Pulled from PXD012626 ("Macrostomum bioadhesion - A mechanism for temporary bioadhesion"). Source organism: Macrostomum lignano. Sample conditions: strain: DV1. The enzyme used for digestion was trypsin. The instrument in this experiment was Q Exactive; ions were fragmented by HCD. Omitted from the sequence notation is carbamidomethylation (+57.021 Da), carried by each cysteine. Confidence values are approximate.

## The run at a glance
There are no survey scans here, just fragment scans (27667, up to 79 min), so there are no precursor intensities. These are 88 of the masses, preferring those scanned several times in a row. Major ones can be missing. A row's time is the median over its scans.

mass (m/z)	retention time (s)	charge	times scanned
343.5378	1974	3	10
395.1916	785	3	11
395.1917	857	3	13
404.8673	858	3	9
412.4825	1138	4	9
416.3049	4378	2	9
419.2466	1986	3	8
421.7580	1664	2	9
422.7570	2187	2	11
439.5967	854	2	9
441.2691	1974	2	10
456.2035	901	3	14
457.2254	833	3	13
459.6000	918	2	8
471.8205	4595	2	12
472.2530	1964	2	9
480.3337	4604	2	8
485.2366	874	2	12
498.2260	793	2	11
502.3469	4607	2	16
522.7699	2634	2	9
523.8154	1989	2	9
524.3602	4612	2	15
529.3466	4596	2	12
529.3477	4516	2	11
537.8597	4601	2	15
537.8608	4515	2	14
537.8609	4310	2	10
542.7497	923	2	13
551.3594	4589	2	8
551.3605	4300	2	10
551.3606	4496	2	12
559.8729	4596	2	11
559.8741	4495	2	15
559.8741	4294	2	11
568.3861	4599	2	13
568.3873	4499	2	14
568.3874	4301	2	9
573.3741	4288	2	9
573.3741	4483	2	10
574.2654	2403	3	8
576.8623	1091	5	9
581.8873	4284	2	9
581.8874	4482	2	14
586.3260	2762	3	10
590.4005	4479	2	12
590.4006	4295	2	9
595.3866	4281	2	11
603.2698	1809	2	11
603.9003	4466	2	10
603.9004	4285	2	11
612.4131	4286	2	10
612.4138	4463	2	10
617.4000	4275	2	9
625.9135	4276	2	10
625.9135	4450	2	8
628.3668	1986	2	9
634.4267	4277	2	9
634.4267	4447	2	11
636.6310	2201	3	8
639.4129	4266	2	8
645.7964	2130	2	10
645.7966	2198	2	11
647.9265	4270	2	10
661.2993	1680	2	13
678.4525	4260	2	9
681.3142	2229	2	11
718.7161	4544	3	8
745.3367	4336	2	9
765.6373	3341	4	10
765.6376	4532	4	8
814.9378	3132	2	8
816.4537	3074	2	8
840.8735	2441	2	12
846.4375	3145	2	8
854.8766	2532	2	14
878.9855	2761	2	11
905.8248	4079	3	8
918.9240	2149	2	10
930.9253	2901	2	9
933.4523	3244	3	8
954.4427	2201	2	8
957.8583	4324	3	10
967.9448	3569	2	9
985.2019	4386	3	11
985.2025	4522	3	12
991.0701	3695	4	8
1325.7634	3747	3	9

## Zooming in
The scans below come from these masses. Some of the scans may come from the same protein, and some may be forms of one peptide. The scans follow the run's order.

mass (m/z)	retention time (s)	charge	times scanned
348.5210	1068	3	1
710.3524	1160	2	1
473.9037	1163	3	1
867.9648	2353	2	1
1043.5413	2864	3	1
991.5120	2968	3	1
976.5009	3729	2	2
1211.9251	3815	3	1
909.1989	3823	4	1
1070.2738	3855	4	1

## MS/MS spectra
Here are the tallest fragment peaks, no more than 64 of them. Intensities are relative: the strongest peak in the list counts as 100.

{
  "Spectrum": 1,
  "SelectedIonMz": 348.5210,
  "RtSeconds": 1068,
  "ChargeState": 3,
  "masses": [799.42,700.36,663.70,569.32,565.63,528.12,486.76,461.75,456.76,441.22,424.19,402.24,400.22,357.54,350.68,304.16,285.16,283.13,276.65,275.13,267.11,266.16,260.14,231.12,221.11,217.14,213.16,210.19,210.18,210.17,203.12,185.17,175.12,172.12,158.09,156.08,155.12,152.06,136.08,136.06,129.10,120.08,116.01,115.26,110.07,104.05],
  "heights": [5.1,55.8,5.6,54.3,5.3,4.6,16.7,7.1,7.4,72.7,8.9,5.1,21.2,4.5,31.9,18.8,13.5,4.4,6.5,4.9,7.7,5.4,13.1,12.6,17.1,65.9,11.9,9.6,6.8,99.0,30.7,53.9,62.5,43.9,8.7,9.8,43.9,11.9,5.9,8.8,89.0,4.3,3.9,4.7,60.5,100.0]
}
Peak annotations: 175.12 [y1 +R] | 304.16 [y2 +E] | 441.22 [y3 +H] | 221.11 [y3^2+] | 569.32 [y4 +K] | 285.16 [y4^2+] | 700.36 [y5 +M] | 350.68 [y5^2+] | 799.42 [y6 +V] | 400.22 [y6^2+] | 456.76 [y7^2+ +L] | 158.09 [y1-17] | 424.19 [y3-17] | 276.65 [y4-17^2+] | 217.14 [a2] | 185.17 [int LV-28] | 213.16 [int LV] | 260.14 [int MK] | 266.16 [int KH] | 267.11 [int HE] | 104.05 [imm(M)] | 110.07 [imm(H)]
Proposed peptide: MLVMKHER (confidence 99%)

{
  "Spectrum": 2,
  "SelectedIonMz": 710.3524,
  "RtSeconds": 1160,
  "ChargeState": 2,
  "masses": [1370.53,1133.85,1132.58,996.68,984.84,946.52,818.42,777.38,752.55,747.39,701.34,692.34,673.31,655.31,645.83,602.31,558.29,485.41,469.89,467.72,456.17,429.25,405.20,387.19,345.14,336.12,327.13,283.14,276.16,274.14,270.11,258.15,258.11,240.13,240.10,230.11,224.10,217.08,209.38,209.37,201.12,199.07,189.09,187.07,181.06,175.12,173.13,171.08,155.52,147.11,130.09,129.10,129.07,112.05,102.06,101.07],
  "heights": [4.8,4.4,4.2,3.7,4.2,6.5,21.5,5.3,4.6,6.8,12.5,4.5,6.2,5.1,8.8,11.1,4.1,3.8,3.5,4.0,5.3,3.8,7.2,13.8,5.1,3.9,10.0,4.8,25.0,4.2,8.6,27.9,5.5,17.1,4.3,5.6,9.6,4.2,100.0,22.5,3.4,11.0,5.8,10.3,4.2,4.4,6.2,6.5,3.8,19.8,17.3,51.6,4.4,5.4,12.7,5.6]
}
Peak annotations: 147.11 [y1 +K] | 276.16 [y2 +E] | 405.20 [y3 +E] | 747.39 [y6 +TQL] | 818.42 [y7 +A] | 946.52 [y8 +K] | 1132.58 [y10 +GE] | 602.31 [y11^2+ +A] | 645.83 [y12^2+ +S] | 217.08 [b2 +ES] | 345.14 [b4 +AG] | 673.31 [b7 +EKA] | 129.10 [y1-18] | 130.09 [y1-17] | 258.15 [y2-18] | 387.19 [y3-18] | 558.29 [y10-17^2+] | 199.07 [b2-18] | 270.11 [b3-18] | 327.13 [b4-18] | 456.17 [b5-18] | 655.31 [b7-18] | 102.06 [a1] | 189.09 [a2] | 701.34 [prec-18^2+] | 129.07 [int AG] | 187.07 [int GE] | 230.11 [int TQ] | 240.10 [int AGE-18] | 258.11 [int AGE] | 429.25 [int KATQ] | 101.07 [imm(Q)]
Proposed peptide: ESAGEKATQLEEK (confidence 99%)

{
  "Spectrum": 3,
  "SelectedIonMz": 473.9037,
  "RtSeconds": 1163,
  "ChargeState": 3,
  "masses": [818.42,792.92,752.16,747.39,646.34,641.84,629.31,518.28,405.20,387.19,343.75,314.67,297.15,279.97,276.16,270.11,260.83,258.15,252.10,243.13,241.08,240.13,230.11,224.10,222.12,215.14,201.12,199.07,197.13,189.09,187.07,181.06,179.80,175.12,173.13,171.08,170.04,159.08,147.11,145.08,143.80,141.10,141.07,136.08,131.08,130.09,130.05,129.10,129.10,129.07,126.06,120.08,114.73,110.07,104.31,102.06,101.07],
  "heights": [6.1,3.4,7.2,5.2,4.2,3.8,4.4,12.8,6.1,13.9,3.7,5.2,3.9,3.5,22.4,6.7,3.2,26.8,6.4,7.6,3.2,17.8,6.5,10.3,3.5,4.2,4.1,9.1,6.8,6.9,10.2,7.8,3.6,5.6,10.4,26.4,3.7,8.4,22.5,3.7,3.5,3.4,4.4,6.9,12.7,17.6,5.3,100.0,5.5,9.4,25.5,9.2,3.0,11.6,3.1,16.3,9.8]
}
The same neutral mass as scan 2, in a different charge state and at about the same time. The peaks in common include that scan's y1, y2, y3, y6 and y7.
Peak annotations: 147.11 [y1 +K] | 276.16 [y2 +E] | 405.20 [y3 +E] | 518.28 [y4 +L] | 646.34 [y5 +Q] | 747.39 [y6 +T] | 818.42 [y7 +A] | 129.10 [y1-18] | 130.09 [y1-17] | 258.15 [y2-18] | 387.19 [y3-18] | 629.31 [y5-17] | 314.67 [y5-18^2+] | 199.07 [b2-18] | 270.11 [b3-18] | 102.06 [a1] | 189.09 [a2] | 101.07 [imm(Q)]
Proposed peptide: ESAGEKATQLEEK (confidence 99%)

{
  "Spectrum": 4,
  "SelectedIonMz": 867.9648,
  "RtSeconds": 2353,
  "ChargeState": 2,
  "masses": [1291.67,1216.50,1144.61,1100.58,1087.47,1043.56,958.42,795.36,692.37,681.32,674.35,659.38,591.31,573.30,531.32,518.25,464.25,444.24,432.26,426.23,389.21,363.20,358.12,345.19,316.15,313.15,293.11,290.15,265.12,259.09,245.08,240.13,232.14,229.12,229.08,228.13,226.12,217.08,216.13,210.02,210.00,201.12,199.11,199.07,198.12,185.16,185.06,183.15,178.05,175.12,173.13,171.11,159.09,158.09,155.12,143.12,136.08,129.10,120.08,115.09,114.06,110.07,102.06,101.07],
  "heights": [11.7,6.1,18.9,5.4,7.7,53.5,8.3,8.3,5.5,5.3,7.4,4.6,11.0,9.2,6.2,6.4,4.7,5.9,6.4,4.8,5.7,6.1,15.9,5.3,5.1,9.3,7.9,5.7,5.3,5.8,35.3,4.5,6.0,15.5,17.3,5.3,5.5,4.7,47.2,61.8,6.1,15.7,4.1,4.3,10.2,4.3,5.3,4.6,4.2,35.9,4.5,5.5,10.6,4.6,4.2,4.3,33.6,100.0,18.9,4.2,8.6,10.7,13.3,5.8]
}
Peak annotations: 175.12 [y1 +R] | 232.14 [y2 +G] | 432.26 [y4 +TV] | 531.32 [y5 +V] | 659.38 [y6 +Q] | 1043.56 [y9 +PTW] | 1144.61 [y10 +T] | 1291.67 [y11 +F] | 229.12 [b2 +LD] | 316.15 [b3 +S] | 444.24 [b4 +K] | 591.31 [b5 +F] | 692.37 [b6 +T] | 158.09 [y1-17] | 426.23 [b4-18] | 573.30 [b5-18] | 674.35 [b6-18] | 201.12 [a2] | 345.19 [int SKF-18] | 363.20 [int SKF] | 464.25 [int SKFT] | 101.07 [imm(Q)] | 120.08 [imm(F)] | 159.09 [imm(W)]
Proposed peptide: LDSKFTPTWQVTVGR (confidence 99%)

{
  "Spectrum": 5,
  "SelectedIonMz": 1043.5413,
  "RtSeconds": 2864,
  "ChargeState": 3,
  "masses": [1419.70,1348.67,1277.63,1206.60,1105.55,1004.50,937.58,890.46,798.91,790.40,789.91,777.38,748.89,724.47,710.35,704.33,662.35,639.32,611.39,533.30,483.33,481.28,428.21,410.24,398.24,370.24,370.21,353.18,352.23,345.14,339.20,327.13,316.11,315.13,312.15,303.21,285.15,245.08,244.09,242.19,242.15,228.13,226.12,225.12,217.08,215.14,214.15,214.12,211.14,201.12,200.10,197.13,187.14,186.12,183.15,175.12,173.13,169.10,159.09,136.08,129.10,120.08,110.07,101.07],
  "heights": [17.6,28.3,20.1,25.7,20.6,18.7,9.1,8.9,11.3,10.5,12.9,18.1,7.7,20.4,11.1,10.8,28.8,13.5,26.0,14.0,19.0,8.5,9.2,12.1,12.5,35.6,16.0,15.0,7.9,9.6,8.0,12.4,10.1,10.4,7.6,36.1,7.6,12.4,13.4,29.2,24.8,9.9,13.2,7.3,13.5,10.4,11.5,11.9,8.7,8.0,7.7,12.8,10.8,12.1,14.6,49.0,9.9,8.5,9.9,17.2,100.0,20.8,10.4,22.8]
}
Peak annotations: 175.12 [y1 +R] | 303.21 [y2 +K] | 533.30 [y4 +TE] | 662.35 [y5 +E] | 777.38 [y6 +D] | 890.46 [y7 +L] | 1004.50 [y8 +N] | 1105.55 [y9 +T] | 1206.60 [y10 +T] | 1277.63 [y11 +A] | 639.32 [y11^2+] | 1348.67 [y12 +A] | 1419.70 [y13 +A] | 710.35 [y13^2+] | 242.19 [b2 +LK] | 370.24 [b3 +Q] | 483.33 [b4 +L] | 611.39 [b5 +Q] | 724.47 [b6 +I] | 937.58 [b8 +NV] | 798.91 [b14^2+] | 352.23 [b3-18] | 789.91 [b14-18^2+] | 790.40 [b14-17^2+] | 186.12 [int NV-28] | 187.14 [int TL-28] | 197.13 [int TL-18] | 200.10 [int AQ] | 214.12 [int NV] | 214.15 [int QL-28] | 215.14 [int TL] | 217.08 [int DT] | 228.13 [int IN] | 242.15 [int QL] | 244.09 [int QD] | 245.08 [int DE] | 315.13 [int AQD] | 316.11 [int DEA] | 327.13 [int QDT-18] | 345.14 [int QDT] | 370.21 [int QLQ] | 101.07 [imm(Q)]
Proposed peptide: LKQLQINVDEAQDTLAAATTNLDETEKR (confidence 99%)

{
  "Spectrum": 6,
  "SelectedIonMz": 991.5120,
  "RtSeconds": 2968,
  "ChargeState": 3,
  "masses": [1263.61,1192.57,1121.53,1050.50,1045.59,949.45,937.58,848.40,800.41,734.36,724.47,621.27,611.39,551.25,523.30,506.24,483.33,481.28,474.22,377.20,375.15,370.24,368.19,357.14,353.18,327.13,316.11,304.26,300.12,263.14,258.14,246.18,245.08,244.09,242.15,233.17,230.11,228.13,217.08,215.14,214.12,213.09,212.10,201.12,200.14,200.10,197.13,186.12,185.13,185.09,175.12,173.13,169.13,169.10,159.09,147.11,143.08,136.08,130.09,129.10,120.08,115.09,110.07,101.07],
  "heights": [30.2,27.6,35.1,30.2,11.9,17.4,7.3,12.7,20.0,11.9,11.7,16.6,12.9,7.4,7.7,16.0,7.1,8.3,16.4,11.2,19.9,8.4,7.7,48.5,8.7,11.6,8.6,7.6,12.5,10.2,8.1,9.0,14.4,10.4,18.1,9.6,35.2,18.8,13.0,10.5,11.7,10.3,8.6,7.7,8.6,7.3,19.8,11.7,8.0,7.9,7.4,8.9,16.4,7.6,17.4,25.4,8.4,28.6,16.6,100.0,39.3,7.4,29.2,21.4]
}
Relative to scan 5, this peptide measures about 156.09 Da lighter. The peaks in common include that scan's b3, b4, b5, b6 and b8. Shifted by that mass: scan 5's y7 to 734.36 (y6 here), y8 to 848.40 (y7 here), y9 to 949.45 (y8 here), y10 to 1050.50 (y9 here), y11 to 1121.53 (y10 here).
Peak annotations: 147.11 [y1 +K] | 377.20 [y3 +TE] | 506.24 [y4 +E] | 621.27 [y5 +D] | 734.36 [y6 +L] | 848.40 [y7 +N] | 949.45 [y8 +T] | 1050.50 [y9 +T] | 1121.53 [y10 +A] | 1192.57 [y11 +A] | 1263.61 [y12 +A] | 370.24 [b3 +LKQ] | 483.33 [b4 +L] | 611.39 [b5 +Q] | 724.47 [b6 +I] | 937.58 [b8 +NV] | 129.10 [y1-18] | 130.09 [y1-17] | 258.14 [y2-18] | 233.17 [b4-18^2+] | 214.12 [int AAA] | 316.11 [int DEA] | 101.07 [imm(Q)]
Proposed peptide: LKQLQINVDEAQDTLAAATTNLDETEK (confidence 90%)

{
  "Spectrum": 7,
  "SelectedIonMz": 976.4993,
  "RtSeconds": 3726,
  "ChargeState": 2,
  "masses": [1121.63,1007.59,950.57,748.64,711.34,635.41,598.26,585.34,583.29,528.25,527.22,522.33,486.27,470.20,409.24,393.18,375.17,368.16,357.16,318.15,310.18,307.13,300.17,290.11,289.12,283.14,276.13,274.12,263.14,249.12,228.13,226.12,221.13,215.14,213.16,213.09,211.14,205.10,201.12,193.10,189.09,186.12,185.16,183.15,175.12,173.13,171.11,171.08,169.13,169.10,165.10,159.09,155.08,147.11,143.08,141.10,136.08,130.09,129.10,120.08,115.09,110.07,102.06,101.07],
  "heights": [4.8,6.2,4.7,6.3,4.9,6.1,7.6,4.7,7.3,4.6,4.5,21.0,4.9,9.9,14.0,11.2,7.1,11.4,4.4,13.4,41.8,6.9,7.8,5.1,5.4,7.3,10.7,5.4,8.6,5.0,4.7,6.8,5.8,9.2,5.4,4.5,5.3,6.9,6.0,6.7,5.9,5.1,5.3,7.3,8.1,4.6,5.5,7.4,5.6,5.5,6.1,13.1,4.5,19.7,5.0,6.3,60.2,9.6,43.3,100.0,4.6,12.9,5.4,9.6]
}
Peak annotations: 147.11 [y1 +K] | 310.18 [y2 +Y] | 409.24 [y3 +V] | 522.33 [y4 +L] | 635.41 [y5 +I] | 950.57 [y8 +PFA] | 1007.59 [y9 +G] | 1121.63 [y10 +N] | 189.09 [b2 +ST] | 393.18 [b4 +FG] | 129.10 [y1-18] | 130.09 [y1-17] | 171.08 [b2-18] | 318.15 [b3-18] | 375.17 [b4-18] | 155.08 [int GP] | 185.16 [int LV-28] | 205.10 [int FG] | 213.16 [int LV] | 221.13 [int TF-28] | 249.12 [int TF] | 263.14 [int VY] | 276.13 [int FQ] | 368.16 [int FGY] | 101.07 [imm(Q)] | 120.08 [imm(F)] | 136.08 [imm(Y)]
Proposed peptide: STFGYFQNGPFAILVYK (confidence 99%)

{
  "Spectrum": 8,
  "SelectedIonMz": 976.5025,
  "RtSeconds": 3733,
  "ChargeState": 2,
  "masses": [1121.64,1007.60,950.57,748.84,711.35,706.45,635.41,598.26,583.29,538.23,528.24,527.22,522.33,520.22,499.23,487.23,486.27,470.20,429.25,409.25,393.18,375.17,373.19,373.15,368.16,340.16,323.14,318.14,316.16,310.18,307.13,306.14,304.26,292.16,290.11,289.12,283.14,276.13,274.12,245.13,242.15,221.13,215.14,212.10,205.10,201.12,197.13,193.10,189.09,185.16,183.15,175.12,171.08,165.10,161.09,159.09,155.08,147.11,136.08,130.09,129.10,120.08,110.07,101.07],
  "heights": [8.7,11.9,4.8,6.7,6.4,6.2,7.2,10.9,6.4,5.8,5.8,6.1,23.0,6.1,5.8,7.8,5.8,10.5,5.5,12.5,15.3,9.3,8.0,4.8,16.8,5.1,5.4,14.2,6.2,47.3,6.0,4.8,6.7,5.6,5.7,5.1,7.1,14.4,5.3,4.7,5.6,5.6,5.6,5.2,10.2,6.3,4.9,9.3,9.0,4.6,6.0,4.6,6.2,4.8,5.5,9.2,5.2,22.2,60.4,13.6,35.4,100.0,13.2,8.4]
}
The same precursor as scan 7 and at about the same time. The peaks in common include that scan's y1, y2, y3, y4, y5, y8, y9 and y10.
Peak annotations: 147.11 [y1 +K] | 310.18 [y2 +Y] | 409.25 [y3 +V] | 522.33 [y4 +L] | 635.41 [y5 +I] | 706.45 [y6 +A] | 950.57 [y8 +PF] | 1007.60 [y9 +G] | 1121.64 [y10 +N] | 189.09 [b2 +ST] | 393.18 [b4 +FG] | 129.10 [y1-18] | 130.09 [y1-17] | 292.16 [y2-18] | 171.08 [b2-18] | 318.14 [b3-18] | 375.17 [b4-18] | 538.23 [b5-18] | 161.09 [a2] | 155.08 [int GP] | 205.10 [int FG] | 245.13 [int PF] | 276.13 [int FQ] | 306.14 [int TFG] | 316.16 [int PFA] | 368.16 [int FGY] | 373.19 [int GPFA] | 429.25 [int PFAI] | 101.07 [imm(Q)] | 120.08 [imm(F)] | 136.08 [imm(Y)]
Proposed peptide: STFGYFQNGPFAILVYK (confidence 99%)

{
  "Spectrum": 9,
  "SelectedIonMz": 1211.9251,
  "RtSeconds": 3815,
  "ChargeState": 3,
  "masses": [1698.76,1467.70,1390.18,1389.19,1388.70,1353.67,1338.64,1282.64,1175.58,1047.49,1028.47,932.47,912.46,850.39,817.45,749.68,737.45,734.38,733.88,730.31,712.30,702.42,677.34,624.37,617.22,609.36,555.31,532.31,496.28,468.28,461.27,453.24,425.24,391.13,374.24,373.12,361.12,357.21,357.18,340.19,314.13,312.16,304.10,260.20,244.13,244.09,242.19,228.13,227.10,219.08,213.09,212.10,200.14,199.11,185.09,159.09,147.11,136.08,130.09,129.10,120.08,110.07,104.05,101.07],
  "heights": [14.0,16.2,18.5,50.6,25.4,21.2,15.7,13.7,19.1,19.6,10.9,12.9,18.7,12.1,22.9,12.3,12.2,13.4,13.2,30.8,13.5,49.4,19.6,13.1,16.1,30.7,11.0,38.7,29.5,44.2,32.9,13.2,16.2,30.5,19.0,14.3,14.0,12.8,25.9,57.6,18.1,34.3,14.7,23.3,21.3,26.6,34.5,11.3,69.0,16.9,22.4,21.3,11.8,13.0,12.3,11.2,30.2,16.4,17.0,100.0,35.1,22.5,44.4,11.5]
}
Peak annotations: 147.11 [y1 +K] | 260.20 [y2 +L] | 374.24 [y3 +N] | 461.27 [y4 +S] | 532.31 [y5 +A] | 702.42 [y7 +GI] | 817.45 [y8 +D] | 932.47 [y9 +D] | 1047.49 [y10 +D] | 1175.58 [y11 +K] | 1338.64 [y12 +Y] | 1467.70 [y13 +E] | 1698.76 [y15 +CA] | 1388.70 [y25^2+] | 304.10 [b3 +GDM] | 391.13 [b4 +S] | 617.22 [b6 +PE] | 730.31 [b7 +L] | 1282.64 [b12] | 1353.67 [b13 +A] | 677.34 [b13^2+] | 733.88 [b14^2+ +L] | 129.10 [y1-18] | 130.09 [y1-17] | 242.19 [y2-18] | 357.21 [y3-17] | 373.12 [b4-18] | 712.30 [b7-18] | 185.09 [int SP] | 199.11 [int PE-28] | 200.14 [int IN-28] | 213.09 [int PD] | 219.08 [int MS] | 227.10 [int PE] | 228.13 [int IN] | 244.09 [int NE] | 244.13 [int KD] | 312.16 [int PDV] | 314.13 [int SPE] | 340.19 [int PEL] | 357.18 [int INE] | 361.12 [int CAE] | 425.24 [int PDVL] | 468.28 [int PELK] | 496.28 [int PDVLA] | 609.36 [int PDVLAL] | 104.05 [imm(M)] | 136.08 [imm(Y)] | 734.38 [b14^2+ isotope] | 1389.19 [y25^2+ isotope]
Proposed peptide: GDMSPELKPDVLALINEICAEYKDDDGIASNLK (confidence 99%)

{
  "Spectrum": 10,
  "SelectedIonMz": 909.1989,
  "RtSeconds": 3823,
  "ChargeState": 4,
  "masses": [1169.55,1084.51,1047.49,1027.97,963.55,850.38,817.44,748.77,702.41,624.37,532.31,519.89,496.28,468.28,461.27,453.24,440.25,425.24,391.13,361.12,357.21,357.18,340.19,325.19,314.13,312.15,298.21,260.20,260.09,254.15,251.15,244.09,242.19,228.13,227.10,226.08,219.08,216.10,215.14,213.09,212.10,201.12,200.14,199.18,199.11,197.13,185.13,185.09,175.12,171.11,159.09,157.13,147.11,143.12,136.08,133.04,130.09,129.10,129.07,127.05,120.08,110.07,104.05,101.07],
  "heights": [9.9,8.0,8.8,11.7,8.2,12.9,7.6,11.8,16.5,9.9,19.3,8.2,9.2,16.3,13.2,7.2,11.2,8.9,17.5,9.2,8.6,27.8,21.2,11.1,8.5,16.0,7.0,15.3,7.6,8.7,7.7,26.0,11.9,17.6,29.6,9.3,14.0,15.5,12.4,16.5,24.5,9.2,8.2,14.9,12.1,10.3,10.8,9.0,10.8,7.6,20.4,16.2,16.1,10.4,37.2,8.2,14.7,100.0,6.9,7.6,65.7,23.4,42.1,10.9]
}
The same neutral mass as scan 9, in a different charge state and at about the same time. Shared peaks include that scan's b4, y1, y2, y4, y5, y7, y8 and y10.
Peak annotations: 147.11 [y1 +K] | 260.20 [y2 +L] | 461.27 [y4 +SN] | 532.31 [y5 +A] | 702.41 [y7 +GI] | 817.44 [y8 +D] | 1047.49 [y10 +DD] | 1027.97 [y18^2+] | 1084.51 [y19^2+ +I] | 391.13 [b4] | 1169.55 [b11] | 129.10 [y1-18] | 130.09 [y1-17] | 242.19 [y2-18] | 357.21 [y3-17] | 298.21 [int LAL] | 312.15 [int PDV] | 314.13 [int SPE] | 340.19 [int PEL] | 357.18 [int INE] | 361.12 [int CAE] | 425.24 [int PDVL] | 440.25 [int KPDV] | 468.28 [int PELK] | 496.28 [int PDVLA] | 104.05 [imm(M)] | 133.04 [imm(C(cam))] | 136.08 [imm(Y)]
Proposed peptide: GDMSPELKPDVLALINEICAEYKDDDGIASNLK (confidence 90%)

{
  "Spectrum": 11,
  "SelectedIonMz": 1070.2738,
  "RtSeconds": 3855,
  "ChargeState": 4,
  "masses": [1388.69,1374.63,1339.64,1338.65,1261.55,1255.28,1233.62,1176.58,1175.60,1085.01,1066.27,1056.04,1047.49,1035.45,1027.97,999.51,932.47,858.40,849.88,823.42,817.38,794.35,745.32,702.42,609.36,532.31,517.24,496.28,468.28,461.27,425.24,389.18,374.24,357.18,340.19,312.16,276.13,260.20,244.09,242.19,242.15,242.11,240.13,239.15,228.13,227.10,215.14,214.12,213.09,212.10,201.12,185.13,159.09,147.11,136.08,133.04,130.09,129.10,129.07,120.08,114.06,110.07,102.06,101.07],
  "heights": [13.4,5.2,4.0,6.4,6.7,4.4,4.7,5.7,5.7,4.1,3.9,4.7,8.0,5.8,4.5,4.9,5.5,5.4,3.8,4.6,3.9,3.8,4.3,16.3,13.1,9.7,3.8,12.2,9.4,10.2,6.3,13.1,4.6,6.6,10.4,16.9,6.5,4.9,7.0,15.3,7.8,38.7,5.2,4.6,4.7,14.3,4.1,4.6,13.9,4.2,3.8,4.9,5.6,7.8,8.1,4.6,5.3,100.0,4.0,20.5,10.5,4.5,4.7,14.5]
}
Relative to scan 10, this peptide measures about 644.30 Da heavier. Recurring here: that scan's y1, y2, y4, y5, y7, y10 and y18^2+.
Peak annotations: 147.11 [y1 +K] | 260.20 [y2 +L] | 374.24 [y3 +N] | 461.27 [y4 +S] | 532.31 [y5 +A] | 702.42 [y7 +GI] | 932.47 [y9 +DD] | 1047.49 [y10 +D] | 1175.60 [y11 +K] | 1338.65 [y12 +Y] | 849.88 [y15^2+ +CAE] | 1027.97 [y18^2+ +NEI] | 1176.58 [y21^2+ +ALI] | 1388.69 [y25^2+] | 114.06 [b1 +[Acetyl]-A] | 242.11 [b2 +Q] | 389.18 [b3 +F] | 517.24 [b4 +Q] | 817.38 [b7 +KGD] | 1035.45 [b9 +MS] | 1261.55 [b11 +PE] | 1374.63 [b12 +L] | 999.51 [b18^2+] | 1056.04 [b19^2+ +L] | 129.10 [y1-18] | 130.09 [y1-17] | 242.19 [y2-18] | 214.12 [a2] | 185.13 [int LA] | 213.09 [int PD] | 227.10 [int PE] | 228.13 [int IN] | 242.15 [int GIA] | 244.09 [int NE] | 276.13 [int QF] | 312.16 [int PDV] | 340.19 [int PEL] | 357.18 [int INE] | 425.24 [int PDVL] | 468.28 [int PELK] | 496.28 [int PDVLA] | 609.36 [int PDVLAL] | 101.07 [imm(Q)] | 102.06 [imm(E)] | 120.08 [imm(F)] | 133.04 [imm(C(cam))] | 136.08 [imm(Y)]
Proposed peptide: [Acetyl]-AQFQKGDMSPELKPDVLALINEICAEYKDDDGIASNLK (confidence 99%)

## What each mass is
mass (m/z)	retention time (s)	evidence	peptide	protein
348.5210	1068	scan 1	MLVMKHER	Tropomyosin (A0A267H1L2)
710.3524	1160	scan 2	ESAGEKATQLEEK	Tropomyosin (A0A267H1L2)
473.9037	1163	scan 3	ESAGEKATQLEEK	Tropomyosin (A0A267H1L2)
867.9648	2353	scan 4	LDSKFTPTWQVTVGR	Dynein light chain (A0A267GS77)
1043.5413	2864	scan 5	LKQLQINVDEAQDTLAAATTNLDETEKR	Tropomyosin (A0A267H1L2)
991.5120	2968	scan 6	LKQLQINVDEAQDTLAAATTNLDETEK	Tropomyosin (A0A267H1L2)
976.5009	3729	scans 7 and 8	STFGYFQNGPFAILVYK	Dynein light chain (A0A267GS77)
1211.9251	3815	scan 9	GDMSPELKPDVLALINEICAEYKDDDGIASNLK	Dynein light chain (A0A267GS77)
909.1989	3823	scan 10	GDMSPELKPDVLALINEICAEYKDDDGIASNLK	Dynein light chain (A0A267GS77)
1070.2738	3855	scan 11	[Acetyl]-AQFQKGDMSPELKPDVLALINEICAEYKDDDGIASNLK	Dynein light chain (A0A267GS77)

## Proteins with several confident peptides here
- Scans 1, 2, 3, 5 and 6: 4 peptides of Tropomyosin (BOX15_Mlig018936g2, A0A267H1L2). These scans cover residues 64-84 and 106-133 of its 340 residues.
- Scans 4, 7, 8, 9, 10 and 11: 4 peptides of Dynein light chain (BOX15_Mlig021901g2, A0A267GS77). These scans cover residues 26-63, 66-80 and 91-107 of its 110 residues.